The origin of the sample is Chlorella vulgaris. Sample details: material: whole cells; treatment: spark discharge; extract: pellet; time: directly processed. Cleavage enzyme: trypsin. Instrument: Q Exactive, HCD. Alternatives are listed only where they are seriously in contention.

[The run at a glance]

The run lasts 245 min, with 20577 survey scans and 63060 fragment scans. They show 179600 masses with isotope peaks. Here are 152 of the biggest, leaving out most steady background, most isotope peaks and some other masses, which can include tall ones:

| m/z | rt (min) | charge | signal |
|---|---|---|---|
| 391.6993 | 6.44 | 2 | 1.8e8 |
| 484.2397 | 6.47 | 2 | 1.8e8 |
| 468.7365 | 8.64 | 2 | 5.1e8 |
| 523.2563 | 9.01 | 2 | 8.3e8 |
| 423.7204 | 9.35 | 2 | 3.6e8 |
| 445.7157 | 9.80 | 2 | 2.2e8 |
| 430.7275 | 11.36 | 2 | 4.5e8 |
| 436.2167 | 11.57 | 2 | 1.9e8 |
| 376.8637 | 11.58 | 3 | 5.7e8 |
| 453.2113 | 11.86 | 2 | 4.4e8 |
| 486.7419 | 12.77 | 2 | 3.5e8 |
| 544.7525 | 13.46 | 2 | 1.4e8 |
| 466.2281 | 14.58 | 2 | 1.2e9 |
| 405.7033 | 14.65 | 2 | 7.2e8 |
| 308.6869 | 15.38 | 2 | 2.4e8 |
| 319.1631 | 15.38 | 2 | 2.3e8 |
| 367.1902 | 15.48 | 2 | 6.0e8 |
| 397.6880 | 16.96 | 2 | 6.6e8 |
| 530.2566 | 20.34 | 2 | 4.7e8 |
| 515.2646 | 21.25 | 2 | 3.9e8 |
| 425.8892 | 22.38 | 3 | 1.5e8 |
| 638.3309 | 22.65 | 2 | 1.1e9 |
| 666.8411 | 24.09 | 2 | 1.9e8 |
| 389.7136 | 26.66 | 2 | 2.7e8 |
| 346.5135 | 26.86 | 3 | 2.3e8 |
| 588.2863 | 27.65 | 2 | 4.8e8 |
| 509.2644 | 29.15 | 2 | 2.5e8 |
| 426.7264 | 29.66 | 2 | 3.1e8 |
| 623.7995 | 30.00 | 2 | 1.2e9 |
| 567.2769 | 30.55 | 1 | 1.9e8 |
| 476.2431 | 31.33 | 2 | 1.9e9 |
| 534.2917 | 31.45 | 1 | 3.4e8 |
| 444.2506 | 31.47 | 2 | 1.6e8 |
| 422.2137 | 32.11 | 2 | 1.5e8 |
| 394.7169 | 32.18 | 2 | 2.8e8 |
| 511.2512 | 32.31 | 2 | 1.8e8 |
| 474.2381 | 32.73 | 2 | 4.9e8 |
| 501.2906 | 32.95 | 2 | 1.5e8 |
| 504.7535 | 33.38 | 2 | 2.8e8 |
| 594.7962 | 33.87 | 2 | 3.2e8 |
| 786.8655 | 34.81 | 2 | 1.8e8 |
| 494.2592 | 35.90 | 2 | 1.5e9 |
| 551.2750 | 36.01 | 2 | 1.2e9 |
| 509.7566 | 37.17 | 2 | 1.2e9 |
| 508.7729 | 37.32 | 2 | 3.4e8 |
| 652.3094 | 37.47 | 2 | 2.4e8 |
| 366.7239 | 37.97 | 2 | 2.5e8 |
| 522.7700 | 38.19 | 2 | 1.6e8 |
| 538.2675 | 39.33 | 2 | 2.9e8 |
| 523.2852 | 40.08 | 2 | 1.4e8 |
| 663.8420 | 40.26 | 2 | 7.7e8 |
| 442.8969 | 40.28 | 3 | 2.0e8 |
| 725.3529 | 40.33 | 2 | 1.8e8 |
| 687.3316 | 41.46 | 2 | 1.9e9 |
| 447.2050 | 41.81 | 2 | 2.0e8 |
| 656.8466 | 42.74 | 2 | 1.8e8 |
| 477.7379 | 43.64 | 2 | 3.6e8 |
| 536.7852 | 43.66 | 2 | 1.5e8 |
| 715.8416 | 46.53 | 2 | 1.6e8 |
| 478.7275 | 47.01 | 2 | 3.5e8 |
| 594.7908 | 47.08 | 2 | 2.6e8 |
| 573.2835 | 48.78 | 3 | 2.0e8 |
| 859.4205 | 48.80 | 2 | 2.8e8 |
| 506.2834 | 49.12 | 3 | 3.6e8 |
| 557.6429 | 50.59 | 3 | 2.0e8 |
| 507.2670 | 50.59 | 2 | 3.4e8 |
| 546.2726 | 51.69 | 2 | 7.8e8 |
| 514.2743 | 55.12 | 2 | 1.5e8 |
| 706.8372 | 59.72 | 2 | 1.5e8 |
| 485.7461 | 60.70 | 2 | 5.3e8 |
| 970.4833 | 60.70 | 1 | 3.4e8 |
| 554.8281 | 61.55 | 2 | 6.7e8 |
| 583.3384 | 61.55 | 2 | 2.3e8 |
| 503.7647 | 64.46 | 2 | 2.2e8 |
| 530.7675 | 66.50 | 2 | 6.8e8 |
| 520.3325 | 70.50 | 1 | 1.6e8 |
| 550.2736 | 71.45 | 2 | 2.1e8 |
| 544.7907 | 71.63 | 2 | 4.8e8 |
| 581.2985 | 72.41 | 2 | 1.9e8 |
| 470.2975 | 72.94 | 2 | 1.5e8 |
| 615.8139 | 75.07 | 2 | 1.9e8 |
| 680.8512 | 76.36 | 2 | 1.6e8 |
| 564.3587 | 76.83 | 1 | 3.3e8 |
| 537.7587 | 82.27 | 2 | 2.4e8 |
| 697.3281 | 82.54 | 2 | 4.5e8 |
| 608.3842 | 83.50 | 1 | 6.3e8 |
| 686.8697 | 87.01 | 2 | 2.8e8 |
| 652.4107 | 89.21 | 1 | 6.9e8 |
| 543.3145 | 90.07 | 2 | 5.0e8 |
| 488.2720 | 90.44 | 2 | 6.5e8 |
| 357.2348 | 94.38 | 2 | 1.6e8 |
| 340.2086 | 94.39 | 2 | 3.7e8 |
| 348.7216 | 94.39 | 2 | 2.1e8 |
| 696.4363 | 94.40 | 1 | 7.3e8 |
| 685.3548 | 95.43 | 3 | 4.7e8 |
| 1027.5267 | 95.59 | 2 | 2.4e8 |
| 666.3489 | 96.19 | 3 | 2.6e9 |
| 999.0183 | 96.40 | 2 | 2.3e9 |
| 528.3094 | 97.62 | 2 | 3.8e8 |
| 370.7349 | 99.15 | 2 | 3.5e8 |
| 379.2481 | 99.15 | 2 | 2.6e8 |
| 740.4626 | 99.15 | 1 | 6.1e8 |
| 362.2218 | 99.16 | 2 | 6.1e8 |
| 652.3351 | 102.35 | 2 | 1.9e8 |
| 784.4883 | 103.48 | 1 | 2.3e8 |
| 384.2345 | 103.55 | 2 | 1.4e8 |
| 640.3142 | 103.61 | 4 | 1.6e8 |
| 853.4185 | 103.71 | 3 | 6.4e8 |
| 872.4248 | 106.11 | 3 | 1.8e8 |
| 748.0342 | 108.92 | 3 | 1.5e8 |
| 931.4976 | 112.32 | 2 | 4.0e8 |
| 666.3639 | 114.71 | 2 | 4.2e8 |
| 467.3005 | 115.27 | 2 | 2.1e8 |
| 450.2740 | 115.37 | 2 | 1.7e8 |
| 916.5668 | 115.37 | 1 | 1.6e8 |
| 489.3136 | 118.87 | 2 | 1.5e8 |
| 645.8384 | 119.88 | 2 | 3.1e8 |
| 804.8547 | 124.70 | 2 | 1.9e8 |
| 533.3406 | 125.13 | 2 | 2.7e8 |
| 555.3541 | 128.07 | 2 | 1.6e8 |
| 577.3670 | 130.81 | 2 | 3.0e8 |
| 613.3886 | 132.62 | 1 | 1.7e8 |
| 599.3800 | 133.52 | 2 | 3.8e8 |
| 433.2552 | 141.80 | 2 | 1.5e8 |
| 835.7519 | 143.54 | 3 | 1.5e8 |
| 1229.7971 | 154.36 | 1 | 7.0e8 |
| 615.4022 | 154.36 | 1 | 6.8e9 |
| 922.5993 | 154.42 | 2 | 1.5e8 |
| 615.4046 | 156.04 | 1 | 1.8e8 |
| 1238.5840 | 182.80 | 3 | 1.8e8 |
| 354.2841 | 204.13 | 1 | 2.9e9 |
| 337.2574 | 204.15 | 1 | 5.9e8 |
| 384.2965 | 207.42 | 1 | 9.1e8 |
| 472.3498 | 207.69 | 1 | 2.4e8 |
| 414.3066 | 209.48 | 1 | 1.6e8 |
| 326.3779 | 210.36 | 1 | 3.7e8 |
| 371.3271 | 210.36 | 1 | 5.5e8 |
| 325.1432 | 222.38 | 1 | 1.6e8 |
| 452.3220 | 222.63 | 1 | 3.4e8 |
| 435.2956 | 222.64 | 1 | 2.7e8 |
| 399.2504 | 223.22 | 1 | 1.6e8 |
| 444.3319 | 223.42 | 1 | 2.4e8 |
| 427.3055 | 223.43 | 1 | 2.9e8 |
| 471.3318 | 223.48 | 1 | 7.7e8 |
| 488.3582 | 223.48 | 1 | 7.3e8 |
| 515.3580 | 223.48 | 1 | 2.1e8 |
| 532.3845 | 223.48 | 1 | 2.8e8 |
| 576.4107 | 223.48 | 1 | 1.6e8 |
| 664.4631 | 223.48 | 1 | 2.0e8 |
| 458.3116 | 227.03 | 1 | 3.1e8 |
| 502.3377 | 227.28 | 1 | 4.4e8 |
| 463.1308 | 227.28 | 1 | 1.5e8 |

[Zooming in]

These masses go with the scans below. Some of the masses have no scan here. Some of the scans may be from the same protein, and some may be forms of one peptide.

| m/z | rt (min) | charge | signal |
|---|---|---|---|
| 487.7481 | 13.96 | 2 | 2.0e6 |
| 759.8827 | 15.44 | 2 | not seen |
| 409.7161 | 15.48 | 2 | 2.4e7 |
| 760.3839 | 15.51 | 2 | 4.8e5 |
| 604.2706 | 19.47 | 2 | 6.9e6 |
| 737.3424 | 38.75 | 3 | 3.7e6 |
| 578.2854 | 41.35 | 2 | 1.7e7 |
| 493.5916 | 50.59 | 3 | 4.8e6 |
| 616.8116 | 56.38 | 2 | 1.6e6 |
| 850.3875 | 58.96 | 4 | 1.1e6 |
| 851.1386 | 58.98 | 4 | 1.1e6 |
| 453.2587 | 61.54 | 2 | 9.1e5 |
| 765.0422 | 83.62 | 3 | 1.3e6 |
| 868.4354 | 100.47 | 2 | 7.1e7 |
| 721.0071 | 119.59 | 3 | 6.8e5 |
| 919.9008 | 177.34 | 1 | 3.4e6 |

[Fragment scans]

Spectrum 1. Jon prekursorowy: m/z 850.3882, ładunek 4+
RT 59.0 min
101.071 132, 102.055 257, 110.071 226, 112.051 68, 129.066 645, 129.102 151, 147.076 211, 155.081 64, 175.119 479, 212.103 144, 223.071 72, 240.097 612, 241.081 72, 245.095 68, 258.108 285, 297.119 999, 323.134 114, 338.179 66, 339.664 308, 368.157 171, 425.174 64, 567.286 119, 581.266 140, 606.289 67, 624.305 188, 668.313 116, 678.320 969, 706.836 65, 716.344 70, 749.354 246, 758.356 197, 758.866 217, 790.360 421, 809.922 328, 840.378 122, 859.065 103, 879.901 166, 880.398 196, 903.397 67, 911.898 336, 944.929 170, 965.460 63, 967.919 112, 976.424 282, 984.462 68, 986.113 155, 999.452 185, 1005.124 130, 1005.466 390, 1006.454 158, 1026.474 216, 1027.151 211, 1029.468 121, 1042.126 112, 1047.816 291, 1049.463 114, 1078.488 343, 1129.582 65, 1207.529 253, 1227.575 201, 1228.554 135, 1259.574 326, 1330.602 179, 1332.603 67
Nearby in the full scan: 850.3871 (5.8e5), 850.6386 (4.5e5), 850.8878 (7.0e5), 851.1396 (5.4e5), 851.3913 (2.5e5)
Peptide call: EQGAGTTVHPGAAGNVEGGEPM[+15.9949]KEGGSQAPGYADR
Estimated confidence: 0.90
Source protein: OsmC-like protein (D9Q98_003110, A0A9D4YYP7)
Fragment matches: [(101.071, "Q immonium"), (102.055, "a1"), (110.071, "H immonium"), (129.066, "GA internal"), (155.081, "PG internal"), (175.119, "y1"), (240.097, "b2-H2O"), (241.081, "b2-NH3"), (245.095, "PM[+15.9949] internal"), (258.108, "b2"), (297.119, "b3-H2O"), (338.179, "TVH internal"), (339.664, "y6++"), (368.157, "b4-H2O"), (425.174, "b5-H2O"), (581.266, "y5"), (668.313, "y13++"), (678.320, "y6"), (749.354, "y7"), (758.356, "y15-CH4SO++"), (790.360, "y15++"), (879.901, "y18-CH4SO++"), (880.398, "y18-CH4SO++ M+1"), (903.397, "y18-NH3++"), (911.898, "y18++"), (967.919, "y19-NH3++"), (976.424, "y19++"), (986.113, "y30+++"), (1005.124, "y31+++"), (1005.466, "y31+++ M+1"), (1047.816, "y33+++"), (1078.488, "y11"), (1207.529, "y12"), (1259.574, "y26++"), (1330.602, "b15-H2O")]

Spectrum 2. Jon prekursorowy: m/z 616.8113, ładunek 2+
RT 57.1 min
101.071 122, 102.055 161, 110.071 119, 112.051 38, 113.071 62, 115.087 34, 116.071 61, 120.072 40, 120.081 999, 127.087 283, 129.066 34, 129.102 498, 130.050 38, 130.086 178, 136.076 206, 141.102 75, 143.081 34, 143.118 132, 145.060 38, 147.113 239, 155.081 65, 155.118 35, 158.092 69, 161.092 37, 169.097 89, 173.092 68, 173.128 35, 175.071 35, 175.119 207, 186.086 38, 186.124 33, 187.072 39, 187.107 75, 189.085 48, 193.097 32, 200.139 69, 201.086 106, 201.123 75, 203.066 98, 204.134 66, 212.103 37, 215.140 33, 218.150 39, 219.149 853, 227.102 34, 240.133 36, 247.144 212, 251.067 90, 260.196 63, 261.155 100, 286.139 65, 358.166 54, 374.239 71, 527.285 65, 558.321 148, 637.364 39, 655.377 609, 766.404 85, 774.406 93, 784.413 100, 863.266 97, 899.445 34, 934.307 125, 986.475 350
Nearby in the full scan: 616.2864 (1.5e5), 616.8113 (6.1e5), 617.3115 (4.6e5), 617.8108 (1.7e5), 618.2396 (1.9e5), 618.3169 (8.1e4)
Peptide call: FVSDEPPSLGGK
Estimated confidence: 0.99
Source protein: OsmC-like protein (D9Q98_003110, A0A9D4YYP7)
Fragment matches: [(102.055, "E immonium"), (120.081, "F immonium"), (129.102, "y1-H2O"), (130.086, "y1-NH3"), (147.113, "y1"), (173.128, "SL-CO internal"), (175.071, "SD-CO internal"), (186.124, "y2-H2O"), (187.107, "y2-NH3"), (201.123, "SL internal"), (203.066, "SD internal"), (204.134, "y2"), (219.149, "a2"), (227.102, "EP internal"), (247.144, "b2"), (261.155, "y3"), (374.239, "y4"), (558.321, "y6"), (637.364, "y7-H2O"), (655.377, "y7"), (766.404, "y8-H2O"), (784.413, "y8"), (899.445, "y9"), (986.475, "y10")]

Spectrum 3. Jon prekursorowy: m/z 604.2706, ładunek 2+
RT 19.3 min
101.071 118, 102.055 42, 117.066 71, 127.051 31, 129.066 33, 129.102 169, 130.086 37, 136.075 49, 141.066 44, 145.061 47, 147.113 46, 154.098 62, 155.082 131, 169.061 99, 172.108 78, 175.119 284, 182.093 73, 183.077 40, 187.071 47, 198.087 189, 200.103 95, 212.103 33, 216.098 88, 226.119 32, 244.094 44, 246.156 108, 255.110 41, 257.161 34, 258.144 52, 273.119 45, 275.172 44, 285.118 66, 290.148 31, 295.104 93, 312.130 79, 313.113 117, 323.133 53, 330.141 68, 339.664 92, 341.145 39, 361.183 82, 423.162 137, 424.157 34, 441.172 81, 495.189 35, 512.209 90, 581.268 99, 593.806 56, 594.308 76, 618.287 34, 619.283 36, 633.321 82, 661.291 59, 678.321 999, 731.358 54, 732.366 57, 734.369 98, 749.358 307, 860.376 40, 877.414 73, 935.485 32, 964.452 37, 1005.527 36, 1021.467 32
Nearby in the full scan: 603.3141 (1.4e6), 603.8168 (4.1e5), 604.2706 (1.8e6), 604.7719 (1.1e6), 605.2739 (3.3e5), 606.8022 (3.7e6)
Against scan 1, the neutral mass is about 2191.00 Da lighter. Shared peaks include scan 1's y1, y5, y6, y6++ and y7.
Peptide call: EGGSQAPGYADR
Estimated confidence: 0.99
Source protein: OsmC-like protein (D9Q98_003110, A0A9D4YYP7)
Fragment matches: [(101.071, "Q immonium"), (102.055, "a1"), (117.066, "GS-CO internal"), (127.051, "GS-H2O internal"), (136.075, "Y immonium"), (145.061, "GS internal"), (155.082, "PG internal"), (169.061, "b2-H2O"), (172.108, "QA-CO internal"), (175.119, "y1"), (187.071, "b2"), (200.103, "QA internal"), (216.098, "a3"), (226.119, "APG internal"), (244.094, "b3"), (273.119, "y2-NH3"), (290.148, "y2"), (313.113, "b4-H2O"), (330.141, "GGSQ internal"), (339.664, "y6++"), (361.183, "y3"), (441.172, "b5-H2O"), (512.209, "b6-H2O"), (581.268, "y5"), (661.291, "y6-NH3"), (678.321, "y6"), (749.358, "y7"), (877.414, "y8"), (964.452, "y9"), (1021.467, "y10")]

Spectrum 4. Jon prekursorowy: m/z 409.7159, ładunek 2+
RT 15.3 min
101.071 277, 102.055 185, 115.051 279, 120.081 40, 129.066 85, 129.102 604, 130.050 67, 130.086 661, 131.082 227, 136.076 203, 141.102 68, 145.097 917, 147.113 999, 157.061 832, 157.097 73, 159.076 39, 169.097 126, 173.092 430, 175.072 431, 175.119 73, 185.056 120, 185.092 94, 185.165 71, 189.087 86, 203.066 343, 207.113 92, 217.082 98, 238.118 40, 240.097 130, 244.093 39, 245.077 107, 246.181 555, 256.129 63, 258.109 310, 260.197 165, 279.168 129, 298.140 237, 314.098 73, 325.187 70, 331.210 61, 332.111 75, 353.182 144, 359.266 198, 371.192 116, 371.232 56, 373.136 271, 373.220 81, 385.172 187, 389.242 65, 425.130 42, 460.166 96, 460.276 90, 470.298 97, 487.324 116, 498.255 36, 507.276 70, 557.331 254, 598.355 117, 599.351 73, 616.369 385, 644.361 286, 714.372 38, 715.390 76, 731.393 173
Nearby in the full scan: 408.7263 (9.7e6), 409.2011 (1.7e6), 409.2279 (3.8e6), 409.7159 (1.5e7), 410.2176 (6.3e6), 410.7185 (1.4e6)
Peptide call: SDEQIVK
Estimated confidence: 0.99
Source protein: OsmC-like protein (D9Q98_003110, A0A9D4YYP7)
Fragment matches: [(101.071, "Q immonium"), (102.055, "E immonium"), (129.102, "y1-H2O"), (130.086, "y1-NH3"), (147.113, "y1"), (175.072, "a2"), (185.056, "b2-H2O"), (203.066, "b2"), (246.181, "y2"), (314.098, "b3-H2O"), (332.111, "b3"), (353.182, "EQI-H2O internal"), (359.266, "y3"), (371.192, "EQI internal"), (373.136, "DEQ internal"), (460.166, "b4"), (470.298, "y4-NH3"), (487.324, "y4"), (598.355, "y5-H2O"), (616.369, "y5"), (714.372, "y6-NH3"), (731.393, "y6")]
Probably co-isolated: TASPAEIK/2 at m/z 408.73, with b2 173.092, y2 260.197, y3 389.242, y4 460.276, y5 557.331, y6 644.361

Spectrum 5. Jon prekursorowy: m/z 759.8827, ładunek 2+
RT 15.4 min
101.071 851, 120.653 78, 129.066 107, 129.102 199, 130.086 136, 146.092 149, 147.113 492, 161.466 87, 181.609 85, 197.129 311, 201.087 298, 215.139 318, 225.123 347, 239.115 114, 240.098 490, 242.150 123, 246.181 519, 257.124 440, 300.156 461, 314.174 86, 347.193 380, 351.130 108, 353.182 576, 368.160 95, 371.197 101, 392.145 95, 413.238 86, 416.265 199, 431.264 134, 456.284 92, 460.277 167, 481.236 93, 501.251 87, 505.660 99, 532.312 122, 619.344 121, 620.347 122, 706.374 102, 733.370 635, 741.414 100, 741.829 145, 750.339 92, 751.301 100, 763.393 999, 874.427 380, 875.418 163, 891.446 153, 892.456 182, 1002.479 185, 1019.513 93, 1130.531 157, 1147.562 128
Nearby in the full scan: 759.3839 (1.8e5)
Peptide call: ELQQQQGSSTGQVK as its M+1 isotope
Estimated confidence: 0.99
Source protein: OsmC-like protein (D9Q98_003110, A0A9D4YYP7)
Fragment matches: [(101.071, "Q immonium"), (129.102, "y1-H2O"), (130.086, "y1-NH3"), (147.113, "y1"), (215.139, "a2"), (225.123, "b2-H2O"), (242.150, "LQ internal"), (246.181, "y2"), (257.124, "QQ internal"), (353.182, "b3-H2O"), (371.197, "b3"), (431.264, "y4"), (481.236, "b4-H2O"), (501.251, "y10-H2O++"), (532.312, "y5"), (619.344, "y6"), (620.347, "y6 M+1"), (706.374, "y7"), (763.393, "y8"), (874.427, "y9-NH3"), (891.446, "y9"), (892.456, "y9 M+1"), (1002.479, "y10-NH3"), (1019.513, "y10"), (1130.531, "y11-NH3"), (1147.562, "y11")]

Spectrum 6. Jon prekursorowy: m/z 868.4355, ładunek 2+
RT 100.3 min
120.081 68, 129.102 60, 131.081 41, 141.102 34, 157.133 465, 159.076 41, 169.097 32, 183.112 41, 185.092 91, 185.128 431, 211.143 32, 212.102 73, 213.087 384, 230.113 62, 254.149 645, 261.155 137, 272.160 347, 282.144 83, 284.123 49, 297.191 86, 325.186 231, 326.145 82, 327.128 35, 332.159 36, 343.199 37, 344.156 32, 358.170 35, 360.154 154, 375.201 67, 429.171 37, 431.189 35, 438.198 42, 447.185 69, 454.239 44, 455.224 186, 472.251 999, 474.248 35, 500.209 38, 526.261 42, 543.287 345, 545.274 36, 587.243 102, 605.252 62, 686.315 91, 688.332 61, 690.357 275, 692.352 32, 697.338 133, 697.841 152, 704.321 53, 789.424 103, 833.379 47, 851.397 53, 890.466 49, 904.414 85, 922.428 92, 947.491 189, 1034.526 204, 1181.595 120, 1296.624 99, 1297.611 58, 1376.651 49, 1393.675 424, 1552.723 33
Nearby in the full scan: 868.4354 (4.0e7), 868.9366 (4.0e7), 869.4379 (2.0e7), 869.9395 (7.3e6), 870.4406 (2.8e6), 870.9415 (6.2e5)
Peptide call: no confident match

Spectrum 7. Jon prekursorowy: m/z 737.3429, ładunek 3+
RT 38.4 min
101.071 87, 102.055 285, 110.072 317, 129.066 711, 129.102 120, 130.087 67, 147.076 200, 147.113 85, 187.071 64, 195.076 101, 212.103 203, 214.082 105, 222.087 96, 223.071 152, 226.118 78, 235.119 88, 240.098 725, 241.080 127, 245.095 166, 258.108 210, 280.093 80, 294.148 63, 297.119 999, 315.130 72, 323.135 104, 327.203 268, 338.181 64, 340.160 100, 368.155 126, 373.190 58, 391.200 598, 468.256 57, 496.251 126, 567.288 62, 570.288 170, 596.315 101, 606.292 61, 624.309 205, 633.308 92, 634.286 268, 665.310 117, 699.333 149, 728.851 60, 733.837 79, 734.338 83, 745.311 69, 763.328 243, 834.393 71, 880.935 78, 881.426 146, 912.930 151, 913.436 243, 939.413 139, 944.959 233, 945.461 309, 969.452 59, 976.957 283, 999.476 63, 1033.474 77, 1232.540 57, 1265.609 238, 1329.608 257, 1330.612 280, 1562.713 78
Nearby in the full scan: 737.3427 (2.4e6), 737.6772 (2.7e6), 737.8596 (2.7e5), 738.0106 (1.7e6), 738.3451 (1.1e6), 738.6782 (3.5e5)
Peptide call: EQGAGTTVHPGAAGNVEGGEPM[+15.9949]K
Estimated confidence: 0.99
Source protein: OsmC-like protein (D9Q98_003110, A0A9D4YYP7)
Fragment matches: [(101.071, "Q immonium"), (102.055, "a1"), (110.072, "H immonium"), (129.066, "GA internal"), (129.102, "y1-H2O"), (130.087, "y1-NH3"), (147.113, "y1"), (187.071, "EG internal"), (226.118, "PGA internal"), (235.119, "HP internal"), (240.098, "b2-H2O"), (241.080, "b2-NH3"), (245.095, "PM[+15.9949] internal"), (258.108, "b2"), (294.148, "y2"), (297.119, "b3-H2O"), (315.130, "b3"), (327.203, "y3-CH4SO"), (338.181, "TVH internal"), (368.155, "b4-H2O"), (373.190, "y3-H2O"), (391.200, "y3"), (570.288, "y6-CH4SO"), (633.308, "y14-CH4SO++"), (634.286, "y6"), (665.310, "y14++"), (699.333, "y7-CH4SO"), (733.837, "y15++"), (734.338, "y15++ M+1"), (745.311, "y7-H2O"), (763.328, "y7"), (880.935, "y19-CH4SO++"), (912.930, "y19++"), (913.436, "y19++ M+1"), (944.959, "y21-CH4SO++"), (945.461, "y21-CH4SO++ M+1"), (976.957, "y21++"), (1265.609, "y14-CH4SO"), (1329.608, "y14"), (1330.612, "b15-H2O")]

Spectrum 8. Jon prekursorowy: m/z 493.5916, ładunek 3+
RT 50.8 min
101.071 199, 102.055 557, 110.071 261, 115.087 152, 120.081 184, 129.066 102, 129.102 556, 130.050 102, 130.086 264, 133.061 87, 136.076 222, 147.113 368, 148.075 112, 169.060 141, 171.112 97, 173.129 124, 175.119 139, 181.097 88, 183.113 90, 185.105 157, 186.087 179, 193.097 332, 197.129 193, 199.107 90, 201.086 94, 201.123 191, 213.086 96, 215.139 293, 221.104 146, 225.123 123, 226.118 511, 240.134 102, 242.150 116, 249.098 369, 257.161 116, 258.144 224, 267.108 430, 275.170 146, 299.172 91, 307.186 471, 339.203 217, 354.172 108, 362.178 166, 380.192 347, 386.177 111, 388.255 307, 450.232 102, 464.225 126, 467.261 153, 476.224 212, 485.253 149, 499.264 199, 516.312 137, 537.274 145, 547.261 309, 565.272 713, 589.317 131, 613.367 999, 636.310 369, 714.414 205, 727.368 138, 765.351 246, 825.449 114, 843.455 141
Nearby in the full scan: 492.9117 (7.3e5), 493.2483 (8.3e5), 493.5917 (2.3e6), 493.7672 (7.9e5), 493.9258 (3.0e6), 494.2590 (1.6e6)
Peptide call: EHLNAAETPQLQK
Estimated confidence: 0.99
Source protein: OsmC-like protein (D9Q98_003110, A0A9D4YYP7)
Fragment matches: [(101.071, "Q immonium"), (102.055, "a1"), (110.071, "H immonium"), (129.102, "y1-H2O"), (130.086, "y1-NH3"), (147.113, "y1"), (171.112, "TP-CO internal"), (181.097, "TP-H2O internal"), (186.087, "NA internal"), (199.107, "TP internal"), (201.086, "AE internal"), (226.118, "PQ internal"), (242.150, "QL internal"), (249.098, "b2-H2O"), (257.161, "y2-H2O"), (258.144, "y2-NH3"), (267.108, "b2"), (275.170, "y2"), (299.172, "LNA internal"), (307.186, "y5++"), (339.203, "PQL internal"), (362.178, "b3-H2O"), (380.192, "b3"), (388.255, "y3"), (467.261, "PQLQ internal"), (476.224, "b4-H2O"), (516.312, "y4"), (537.274, "a5"), (547.261, "b5-H2O"), (565.272, "b5"), (613.367, "y5"), (636.310, "b6"), (714.414, "y6"), (765.351, "b7"), (825.449, "y7-H2O"), (843.455, "y7")]

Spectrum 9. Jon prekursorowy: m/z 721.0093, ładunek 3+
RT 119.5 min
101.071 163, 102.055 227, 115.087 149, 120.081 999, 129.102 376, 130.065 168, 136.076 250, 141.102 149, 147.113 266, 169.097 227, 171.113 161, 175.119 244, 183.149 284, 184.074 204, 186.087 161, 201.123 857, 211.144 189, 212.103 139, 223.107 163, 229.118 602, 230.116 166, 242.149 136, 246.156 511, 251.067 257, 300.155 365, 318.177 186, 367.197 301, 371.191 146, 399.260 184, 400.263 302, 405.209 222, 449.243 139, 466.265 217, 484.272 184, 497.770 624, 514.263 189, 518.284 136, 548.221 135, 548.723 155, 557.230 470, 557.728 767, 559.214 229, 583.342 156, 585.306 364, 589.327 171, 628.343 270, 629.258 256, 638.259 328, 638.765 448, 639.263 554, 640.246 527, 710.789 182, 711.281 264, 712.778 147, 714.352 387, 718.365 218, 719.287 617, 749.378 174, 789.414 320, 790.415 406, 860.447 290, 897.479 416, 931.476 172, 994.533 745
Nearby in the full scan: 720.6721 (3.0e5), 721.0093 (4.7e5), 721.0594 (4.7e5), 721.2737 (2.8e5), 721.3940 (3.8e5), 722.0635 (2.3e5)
Peptide call: DLGGADDIESANAAAAEALSGGGK as its M+1 isotope
Estimated confidence: 0.90
Source protein: ERD4-related membrane protein (D9Q98_009532, A0A9D4TFF0)
Fragment matches: [(102.055, "E immonium"), (129.102, "y1-H2O"), (147.113, "y1"), (201.123, "a2"), (229.118, "b2"), (318.177, "y4"), (405.209, "y5"), (518.284, "y6"), (585.306, "y14-H2O++"), (589.327, "y7"), (718.365, "y8"), (789.414, "y9"), (790.415, "y9 M+1"), (860.447, "y10"), (931.476, "y11")]

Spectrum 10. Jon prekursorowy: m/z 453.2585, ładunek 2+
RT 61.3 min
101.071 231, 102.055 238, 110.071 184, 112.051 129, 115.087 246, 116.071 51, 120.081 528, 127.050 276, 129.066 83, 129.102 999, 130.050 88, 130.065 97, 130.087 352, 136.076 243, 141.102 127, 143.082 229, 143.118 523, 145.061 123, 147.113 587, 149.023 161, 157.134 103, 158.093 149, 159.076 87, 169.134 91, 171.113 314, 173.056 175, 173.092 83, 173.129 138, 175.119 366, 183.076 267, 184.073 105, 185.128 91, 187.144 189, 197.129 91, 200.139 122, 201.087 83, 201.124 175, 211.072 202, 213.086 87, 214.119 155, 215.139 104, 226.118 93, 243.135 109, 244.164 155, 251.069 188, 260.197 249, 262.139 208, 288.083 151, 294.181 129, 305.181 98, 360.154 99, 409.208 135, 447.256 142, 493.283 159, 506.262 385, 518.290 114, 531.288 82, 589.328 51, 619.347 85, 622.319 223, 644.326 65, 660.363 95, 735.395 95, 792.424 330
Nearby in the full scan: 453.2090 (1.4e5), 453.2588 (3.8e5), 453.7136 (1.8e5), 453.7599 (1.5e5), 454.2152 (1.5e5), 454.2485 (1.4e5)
Peptide call: LGIEAQFK
Estimated confidence: 0.99
Source protein: acetylglutamate kinase (D9Q98_003912, A0A9D4YXW5)
Fragment matches: [(101.071, "Q immonium"), (102.055, "E immonium"), (120.081, "F immonium"), (129.102, "y1-H2O"), (130.087, "y1-NH3"), (143.118, "a2"), (147.113, "y1"), (171.113, "b2"), (294.181, "y2"), (493.283, "y4"), (622.319, "y5"), (735.395, "y6"), (792.424, "y7")]

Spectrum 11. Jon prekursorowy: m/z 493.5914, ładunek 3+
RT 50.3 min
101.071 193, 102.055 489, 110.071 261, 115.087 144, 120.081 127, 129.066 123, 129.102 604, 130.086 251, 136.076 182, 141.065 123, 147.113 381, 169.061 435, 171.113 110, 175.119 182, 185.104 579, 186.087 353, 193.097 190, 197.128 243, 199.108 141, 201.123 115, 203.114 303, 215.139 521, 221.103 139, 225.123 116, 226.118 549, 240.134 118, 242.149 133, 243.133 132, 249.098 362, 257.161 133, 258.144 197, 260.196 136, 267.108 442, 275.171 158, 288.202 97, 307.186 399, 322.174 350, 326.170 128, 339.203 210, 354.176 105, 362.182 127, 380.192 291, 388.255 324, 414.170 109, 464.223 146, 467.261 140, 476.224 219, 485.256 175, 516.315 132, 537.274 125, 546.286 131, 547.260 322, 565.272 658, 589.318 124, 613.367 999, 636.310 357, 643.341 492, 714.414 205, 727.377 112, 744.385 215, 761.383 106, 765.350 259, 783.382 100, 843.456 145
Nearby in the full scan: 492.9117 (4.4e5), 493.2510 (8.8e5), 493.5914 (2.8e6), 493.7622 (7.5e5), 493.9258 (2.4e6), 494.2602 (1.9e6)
Same precursor as scan 8. The peaks in common include that scan's y1, y2, y3, y4, y5, y5++, y6 and y7.
Peptide call: EHLNAAETPQLQK
Estimated confidence: 0.99
Source protein: OsmC-like protein (D9Q98_003110, A0A9D4YYP7)
Fragment matches: [(101.071, "Q immonium"), (102.055, "a1"), (110.071, "H immonium"), (129.102, "y1-H2O"), (130.086, "y1-NH3"), (147.113, "y1"), (171.113, "TP-CO internal"), (186.087, "NA internal"), (199.108, "TP internal"), (226.118, "PQ internal"), (242.149, "QL internal"), (249.098, "b2-H2O"), (257.161, "y2-H2O"), (258.144, "y2-NH3"), (267.108, "b2"), (275.171, "y2"), (307.186, "y5++"), (339.203, "PQL internal"), (362.182, "b3-H2O"), (380.192, "b3"), (388.255, "y3"), (467.261, "PQLQ internal"), (476.224, "b4-H2O"), (516.315, "y4"), (537.274, "a5"), (547.260, "b5-H2O"), (565.272, "b5"), (613.367, "y5"), (636.310, "b6"), (714.414, "y6"), (765.350, "b7"), (843.456, "y7")]

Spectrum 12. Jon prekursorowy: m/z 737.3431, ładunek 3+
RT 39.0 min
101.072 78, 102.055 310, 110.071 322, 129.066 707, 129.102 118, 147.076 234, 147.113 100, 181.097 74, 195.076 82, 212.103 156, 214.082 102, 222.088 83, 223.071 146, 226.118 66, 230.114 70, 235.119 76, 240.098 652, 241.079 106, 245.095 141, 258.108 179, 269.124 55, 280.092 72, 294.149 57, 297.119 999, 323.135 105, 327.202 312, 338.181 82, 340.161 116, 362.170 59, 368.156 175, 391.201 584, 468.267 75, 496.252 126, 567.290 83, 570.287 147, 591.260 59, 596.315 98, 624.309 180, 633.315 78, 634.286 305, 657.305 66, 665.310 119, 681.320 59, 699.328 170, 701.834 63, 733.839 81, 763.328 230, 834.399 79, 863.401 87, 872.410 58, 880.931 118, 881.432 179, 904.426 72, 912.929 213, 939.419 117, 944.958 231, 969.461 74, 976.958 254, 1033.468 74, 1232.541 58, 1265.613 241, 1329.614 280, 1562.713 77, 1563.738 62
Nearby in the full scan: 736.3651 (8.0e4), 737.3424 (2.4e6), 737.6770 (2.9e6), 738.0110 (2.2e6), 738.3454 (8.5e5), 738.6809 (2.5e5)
The same precursor as scan 7. The peaks in common include scan 7's y3, y6, y7, y14, y14++, y15++, y19++ and y21++.
Peptide call: EQGAGTTVHPGAAGNVEGGEPM[+15.9949]K
Estimated confidence: 0.99
Source protein: OsmC-like protein (D9Q98_003110, A0A9D4YYP7)
Fragment matches: [(101.072, "Q immonium"), (102.055, "a1"), (110.071, "H immonium"), (129.066, "GA internal"), (129.102, "y1-H2O"), (147.113, "y1"), (226.118, "PGA internal"), (230.114, "a2"), (235.119, "HP internal"), (240.098, "b2-H2O"), (241.079, "b2-NH3"), (245.095, "PM[+15.9949] internal"), (258.108, "b2"), (294.149, "y2"), (297.119, "b3-H2O"), (327.202, "y3-CH4SO"), (338.181, "TVH internal"), (368.156, "b4-H2O"), (391.201, "y3"), (570.287, "y6-CH4SO"), (634.286, "y6"), (665.310, "y14++"), (699.328, "y7-CH4SO"), (701.834, "y15-CH4SO++"), (733.839, "y15++"), (763.328, "y7"), (863.401, "b9-H2O"), (880.931, "y19-CH4SO++"), (881.432, "y19-CH4SO++ M+1"), (912.929, "y19++"), (944.958, "y21-CH4SO++"), (969.461, "y10-CH4SO"), (976.958, "y21++"), (1033.468, "y10"), (1265.613, "y14-CH4SO"), (1329.614, "y14")]

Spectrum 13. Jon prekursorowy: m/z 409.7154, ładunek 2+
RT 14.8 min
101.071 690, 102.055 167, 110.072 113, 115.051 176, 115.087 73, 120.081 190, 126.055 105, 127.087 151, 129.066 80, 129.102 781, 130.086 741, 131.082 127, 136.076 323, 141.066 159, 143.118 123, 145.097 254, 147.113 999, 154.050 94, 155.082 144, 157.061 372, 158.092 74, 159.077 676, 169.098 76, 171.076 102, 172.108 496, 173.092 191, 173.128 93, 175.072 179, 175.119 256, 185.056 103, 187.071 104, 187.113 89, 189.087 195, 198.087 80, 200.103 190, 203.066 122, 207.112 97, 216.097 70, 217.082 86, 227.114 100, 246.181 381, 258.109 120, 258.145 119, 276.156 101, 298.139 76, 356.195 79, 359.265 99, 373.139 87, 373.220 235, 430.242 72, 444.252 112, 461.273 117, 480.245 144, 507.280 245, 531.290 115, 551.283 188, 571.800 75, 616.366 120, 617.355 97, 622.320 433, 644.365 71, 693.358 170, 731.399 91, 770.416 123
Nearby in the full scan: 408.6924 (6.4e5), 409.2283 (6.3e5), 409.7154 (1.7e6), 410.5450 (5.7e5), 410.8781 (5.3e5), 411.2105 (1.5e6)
The same precursor as scan 4. The peaks in common include that scan's b2, y1, y2, y3, y5 and y6.
Peptide call: SDEQIVK
Estimated confidence: 0.95
Source protein: OsmC-like protein (D9Q98_003110, A0A9D4YYP7)
Fragment matches: [(101.071, "Q immonium"), (102.055, "E immonium"), (129.102, "y1-H2O"), (130.086, "y1-NH3"), (147.113, "y1"), (175.072, "a2"), (185.056, "b2-H2O"), (203.066, "b2"), (246.181, "y2"), (359.265, "y3"), (616.366, "y5"), (731.399, "y6")]

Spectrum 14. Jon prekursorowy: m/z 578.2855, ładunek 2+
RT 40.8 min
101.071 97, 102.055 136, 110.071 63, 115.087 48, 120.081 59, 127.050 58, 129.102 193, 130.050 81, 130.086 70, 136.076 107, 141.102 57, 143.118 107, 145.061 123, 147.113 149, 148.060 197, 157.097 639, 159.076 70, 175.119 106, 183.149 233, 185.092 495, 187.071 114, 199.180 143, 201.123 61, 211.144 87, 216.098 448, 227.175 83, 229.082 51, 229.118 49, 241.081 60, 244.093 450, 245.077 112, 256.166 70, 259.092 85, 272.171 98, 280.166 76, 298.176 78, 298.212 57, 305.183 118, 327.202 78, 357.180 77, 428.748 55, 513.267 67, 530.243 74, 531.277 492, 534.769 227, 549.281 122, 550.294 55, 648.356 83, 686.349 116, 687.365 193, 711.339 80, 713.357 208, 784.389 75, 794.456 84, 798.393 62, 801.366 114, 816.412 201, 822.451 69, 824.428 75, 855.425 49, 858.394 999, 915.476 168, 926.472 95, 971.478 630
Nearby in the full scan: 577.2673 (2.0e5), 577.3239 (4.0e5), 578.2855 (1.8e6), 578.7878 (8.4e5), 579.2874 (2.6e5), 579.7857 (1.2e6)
Peptide call: SPLGDRPVGEE
Estimated confidence: 0.99
Source protein: OsmC-like protein (D9Q98_003110, A0A9D4YYP7)
Fragment matches: [(102.055, "E immonium"), (130.050, "y1-H2O"), (148.060, "y1"), (157.097, "a2"), (185.092, "b2"), (259.092, "y2-H2O"), (280.166, "b3-H2O"), (298.176, "b3"), (530.243, "y5"), (534.769, "y10++"), (686.349, "y6"), (794.456, "a8"), (801.366, "y7"), (822.451, "b8"), (858.394, "y8"), (971.478, "y9")]

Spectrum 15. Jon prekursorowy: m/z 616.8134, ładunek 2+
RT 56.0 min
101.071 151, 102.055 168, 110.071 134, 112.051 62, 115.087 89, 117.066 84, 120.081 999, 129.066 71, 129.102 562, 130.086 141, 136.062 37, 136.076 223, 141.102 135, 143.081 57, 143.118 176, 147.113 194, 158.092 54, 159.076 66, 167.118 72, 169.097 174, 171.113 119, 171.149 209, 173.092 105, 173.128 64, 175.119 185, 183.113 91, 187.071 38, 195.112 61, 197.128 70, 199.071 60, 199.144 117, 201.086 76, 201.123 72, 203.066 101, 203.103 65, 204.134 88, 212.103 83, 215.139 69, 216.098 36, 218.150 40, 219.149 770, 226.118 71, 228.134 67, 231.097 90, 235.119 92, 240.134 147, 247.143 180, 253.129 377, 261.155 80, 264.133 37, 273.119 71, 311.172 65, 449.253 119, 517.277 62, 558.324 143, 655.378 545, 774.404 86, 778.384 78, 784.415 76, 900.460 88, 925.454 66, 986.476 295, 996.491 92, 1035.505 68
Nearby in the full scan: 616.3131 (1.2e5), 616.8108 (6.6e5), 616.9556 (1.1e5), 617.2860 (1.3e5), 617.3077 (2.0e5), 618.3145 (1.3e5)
Same precursor as scan 2. Recurring here: scan 2's b2, y1, y2, y3, y6, y7, y8 and y10.
Peptide call: FVSDEPPSLGGK
Estimated confidence: 0.99
Source protein: OsmC-like protein (D9Q98_003110, A0A9D4YYP7)
Fragment matches: [(102.055, "E immonium"), (120.081, "F immonium"), (129.102, "y1-H2O"), (130.086, "y1-NH3"), (147.113, "y1"), (204.134, "y2"), (219.149, "a2"), (228.134, "LGG internal"), (247.143, "b2"), (261.155, "y3"), (558.324, "y6"), (655.378, "y7"), (784.415, "y8"), (986.476, "y10")]

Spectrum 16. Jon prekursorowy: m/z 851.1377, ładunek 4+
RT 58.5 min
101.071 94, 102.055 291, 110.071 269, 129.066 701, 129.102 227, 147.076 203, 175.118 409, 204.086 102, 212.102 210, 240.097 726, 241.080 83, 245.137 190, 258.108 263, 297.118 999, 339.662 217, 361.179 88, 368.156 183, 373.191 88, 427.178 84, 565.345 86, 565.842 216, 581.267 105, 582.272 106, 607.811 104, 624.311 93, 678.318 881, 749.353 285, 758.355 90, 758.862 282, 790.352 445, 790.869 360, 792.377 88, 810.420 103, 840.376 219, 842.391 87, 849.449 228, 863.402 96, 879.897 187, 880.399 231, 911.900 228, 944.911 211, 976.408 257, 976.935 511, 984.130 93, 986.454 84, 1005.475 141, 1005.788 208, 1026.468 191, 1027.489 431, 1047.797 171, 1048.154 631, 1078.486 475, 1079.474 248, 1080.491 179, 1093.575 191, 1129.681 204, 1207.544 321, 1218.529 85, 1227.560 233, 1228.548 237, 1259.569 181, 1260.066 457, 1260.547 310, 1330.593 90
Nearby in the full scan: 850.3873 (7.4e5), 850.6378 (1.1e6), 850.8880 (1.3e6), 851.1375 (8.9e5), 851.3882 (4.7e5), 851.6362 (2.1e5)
Peptide call: EQGAGTTVHPGAAGNVEGGEPM[+15.9949]KEGGSQAPGYADR as its M+3 isotope
Estimated confidence: 0.65
Next best: EQGAGTTVHPGAAGN[+0.9840]VEGGEPM[+15.9949]KEGGSQAPGYADR as its M+2 isotope [0.25]
Source protein: OsmC-like protein (D9Q98_003110, A0A9D4YYP7)
Fragment matches, taking the likeliest candidate: [(101.071, "Q immonium"), (102.055, "a1"), (110.071, "H immonium"), (129.066, "GA internal"), (175.118, "y1"), (240.097, "b2-H2O"), (241.080, "b2-NH3"), (258.108, "b2"), (297.118, "b3-H2O"), (339.662, "y6++"), (361.179, "y3"), (368.156, "b4-H2O"), (373.191, "PM[+15.9949]K internal"), (581.267, "y5"), (582.272, "y5 M+1"), (678.318, "y6"), (749.353, "y7"), (758.355, "y15-CH4SO++"), (758.862, "y15-CH4SO++ M+1"), (790.352, "y15++"), (863.402, "b9-H2O"), (879.897, "y18-CH4SO++"), (880.399, "y18-CH4SO++ M+1"), (911.900, "y18++"), (976.408, "y19++"), (1047.797, "y33+++"), (1078.486, "y11"), (1207.544, "y12"), (1227.560, "y26-CH4SO++"), (1259.569, "y26++"), (1260.066, "y26++ M+1"), (1330.593, "b15-H2O")]

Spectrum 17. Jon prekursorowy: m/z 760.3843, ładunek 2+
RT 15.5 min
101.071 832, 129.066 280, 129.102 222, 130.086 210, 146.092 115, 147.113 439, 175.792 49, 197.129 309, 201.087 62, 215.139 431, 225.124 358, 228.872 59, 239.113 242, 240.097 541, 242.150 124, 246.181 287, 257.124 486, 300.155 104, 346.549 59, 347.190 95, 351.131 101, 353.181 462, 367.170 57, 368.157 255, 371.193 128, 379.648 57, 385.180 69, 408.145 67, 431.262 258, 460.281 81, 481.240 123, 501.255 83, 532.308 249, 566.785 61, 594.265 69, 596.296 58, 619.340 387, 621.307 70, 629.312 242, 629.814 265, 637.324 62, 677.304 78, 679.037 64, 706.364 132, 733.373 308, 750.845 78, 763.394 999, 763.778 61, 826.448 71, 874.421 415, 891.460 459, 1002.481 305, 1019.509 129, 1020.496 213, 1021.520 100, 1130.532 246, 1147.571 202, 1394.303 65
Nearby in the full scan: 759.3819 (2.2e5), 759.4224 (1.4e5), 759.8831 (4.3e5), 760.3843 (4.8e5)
Peptide call: ELQQQQGSSTGQVK as its M+2 isotope
Estimated confidence: 0.99
Source protein: OsmC-like protein (D9Q98_003110, A0A9D4YYP7)
Fragment matches: [(101.071, "Q immonium"), (129.102, "y1-H2O"), (130.086, "y1-NH3"), (147.113, "y1"), (215.139, "a2"), (225.124, "b2-H2O"), (242.150, "LQ internal"), (246.181, "y2"), (257.124, "QQ internal"), (353.181, "b3-H2O"), (371.193, "b3"), (385.180, "QQQ internal"), (431.262, "y4"), (481.240, "b4-H2O"), (501.255, "y10-H2O++"), (532.308, "y5"), (619.340, "y6"), (629.312, "y12-H2O++"), (629.814, "y12-H2O++ M+1"), (763.394, "y8"), (874.421, "y9-NH3"), (891.460, "y9"), (1002.481, "y10-NH3"), (1019.509, "y10"), (1147.571, "y11")]

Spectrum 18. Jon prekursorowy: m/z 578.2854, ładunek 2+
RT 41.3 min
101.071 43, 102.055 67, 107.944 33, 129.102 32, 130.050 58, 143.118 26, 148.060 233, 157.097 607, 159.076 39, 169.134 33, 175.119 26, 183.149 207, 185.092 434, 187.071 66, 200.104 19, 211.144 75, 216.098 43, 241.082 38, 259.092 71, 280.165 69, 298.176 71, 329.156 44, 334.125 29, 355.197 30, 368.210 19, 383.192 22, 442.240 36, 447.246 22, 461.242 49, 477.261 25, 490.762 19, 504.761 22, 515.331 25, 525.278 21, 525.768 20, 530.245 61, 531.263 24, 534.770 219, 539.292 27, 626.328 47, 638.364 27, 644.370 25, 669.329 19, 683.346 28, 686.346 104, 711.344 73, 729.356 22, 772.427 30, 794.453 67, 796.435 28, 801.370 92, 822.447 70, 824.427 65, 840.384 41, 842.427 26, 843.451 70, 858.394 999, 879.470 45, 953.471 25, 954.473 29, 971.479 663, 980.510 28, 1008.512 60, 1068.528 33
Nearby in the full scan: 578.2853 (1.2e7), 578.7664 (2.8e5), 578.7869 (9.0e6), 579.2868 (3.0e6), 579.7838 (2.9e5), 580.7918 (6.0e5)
The same precursor as scan 14. Shared peaks include that scan's b8, y1, y5, y6, y7, y8, y9 and y10++.
Peptide call: SPLGDRPVGEE
Estimated confidence: 0.99
Source protein: OsmC-like protein (D9Q98_003110, A0A9D4YYP7)
Fragment matches: [(102.055, "E immonium"), (130.050, "y1-H2O"), (148.060, "y1"), (157.097, "a2"), (159.076, "GE-CO internal"), (183.149, "PL-CO internal"), (185.092, "b2"), (187.071, "GE internal"), (211.144, "PL internal"), (259.092, "y2-H2O"), (280.165, "b3-H2O"), (298.176, "b3"), (329.156, "GDR internal"), (334.125, "y3"), (355.197, "b4"), (383.192, "PLGD internal"), (442.240, "LGDR internal"), (504.761, "b10++"), (525.768, "y10-H2O++"), (530.245, "y5"), (534.770, "y10++"), (539.292, "PLGDR internal"), (626.328, "b6"), (686.346, "y6"), (794.453, "a8"), (801.370, "y7"), (822.447, "b8"), (840.384, "y8-H2O"), (858.394, "y8"), (879.470, "b9"), (953.471, "y9-H2O"), (954.473, "y9-H2O M+1"), (971.479, "y9"), (980.510, "a10"), (1008.512, "b10"), (1068.528, "y10")]

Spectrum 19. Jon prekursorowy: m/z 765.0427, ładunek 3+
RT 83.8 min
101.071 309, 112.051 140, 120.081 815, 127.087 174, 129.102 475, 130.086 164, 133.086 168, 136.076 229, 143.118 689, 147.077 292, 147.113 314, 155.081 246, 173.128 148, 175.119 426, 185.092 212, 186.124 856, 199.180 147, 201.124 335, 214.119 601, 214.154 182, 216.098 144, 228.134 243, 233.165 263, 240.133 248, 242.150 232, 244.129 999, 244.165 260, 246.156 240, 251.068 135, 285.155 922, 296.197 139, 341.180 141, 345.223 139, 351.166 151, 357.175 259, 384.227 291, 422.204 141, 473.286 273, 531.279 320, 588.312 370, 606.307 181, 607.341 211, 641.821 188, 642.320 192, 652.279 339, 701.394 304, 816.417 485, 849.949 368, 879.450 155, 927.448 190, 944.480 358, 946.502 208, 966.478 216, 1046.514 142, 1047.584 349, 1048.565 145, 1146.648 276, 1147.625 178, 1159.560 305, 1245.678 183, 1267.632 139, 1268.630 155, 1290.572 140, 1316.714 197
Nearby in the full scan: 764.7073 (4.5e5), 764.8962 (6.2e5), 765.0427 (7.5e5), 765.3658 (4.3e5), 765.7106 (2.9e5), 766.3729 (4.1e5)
Peptide call: ISLQGTVETGM[+15.9949]SQQDLDQVAR as its M+1 isotope
Estimated confidence: 0.99
Source protein: OsmC-like protein (D9Q98_003110, A0A9D4YYP7)
Fragment matches: [(101.071, "Q immonium"), (173.128, "a2"), (175.119, "y1"), (201.124, "b2"), (246.156, "y2"), (296.197, "b3-H2O"), (345.223, "y3"), (357.175, "QDL internal"), (473.286, "y4"), (588.312, "y5"), (701.394, "y6"), (816.417, "y7"), (927.448, "y8-NH3"), (944.480, "y8"), (1046.514, "y19++"), (1159.560, "y10")]

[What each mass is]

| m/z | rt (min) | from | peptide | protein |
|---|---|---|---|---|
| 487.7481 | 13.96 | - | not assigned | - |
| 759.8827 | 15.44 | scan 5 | ELQQQQGSSTGQVK as its M+1 isotope | OsmC-like protein (A0A9D4YYP7) |
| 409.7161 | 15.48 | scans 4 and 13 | SDEQIVK | OsmC-like protein (A0A9D4YYP7) |
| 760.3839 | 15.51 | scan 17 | ELQQQQGSSTGQVK as its M+2 isotope | OsmC-like protein (A0A9D4YYP7) |
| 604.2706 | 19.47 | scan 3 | EGGSQAPGYADR | OsmC-like protein (A0A9D4YYP7) |
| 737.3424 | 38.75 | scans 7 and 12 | EQGAGTTVHPGAAGNVEGGEPM[+15.9949]K | OsmC-like protein (A0A9D4YYP7) |
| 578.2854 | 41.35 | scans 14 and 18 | SPLGDRPVGEE | OsmC-like protein (A0A9D4YYP7) |
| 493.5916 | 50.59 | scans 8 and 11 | EHLNAAETPQLQK | OsmC-like protein (A0A9D4YYP7) |
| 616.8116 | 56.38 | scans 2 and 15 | FVSDEPPSLGGK | OsmC-like protein (A0A9D4YYP7) |
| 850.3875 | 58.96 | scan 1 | EQGAGTTVHPGAAGNVEGGEPM[+15.9949]KEGGSQAPGYADR | OsmC-like protein (A0A9D4YYP7) |
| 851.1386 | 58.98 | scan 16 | EQGAGTTVHPGAAGNVEGGEPM[+15.9949]KEGGSQAPGYADR as its M+3 isotope (uncertain) | OsmC-like protein (A0A9D4YYP7) |
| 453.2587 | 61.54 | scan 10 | LGIEAQFK | acetylglutamate kinase (A0A9D4YXW5) |
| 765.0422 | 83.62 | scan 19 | ISLQGTVETGM[+15.9949]SQQDLDQVAR as its M+1 isotope | OsmC-like protein (A0A9D4YYP7) |
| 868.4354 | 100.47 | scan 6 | not assigned | - |
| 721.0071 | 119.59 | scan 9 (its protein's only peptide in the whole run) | DLGGADDIESANAAAAEALSGGGK as its M+1 isotope | ERD4-related membrane protein (A0A9D4TFF0) (rests on one peptide) |
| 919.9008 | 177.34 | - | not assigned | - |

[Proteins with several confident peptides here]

- Scans 1, 2, 3, 4, 5, 7, 8, 11, 12, 13, 14, 15, 16, 17, 18 and 19: 9 peptides of OsmC-like protein (D9Q98_003110, A0A9D4YYP7). These scans cover residues 51-62, 127-147, 187-200, 251-263, 296-337 and 346-356 of its 356 residues.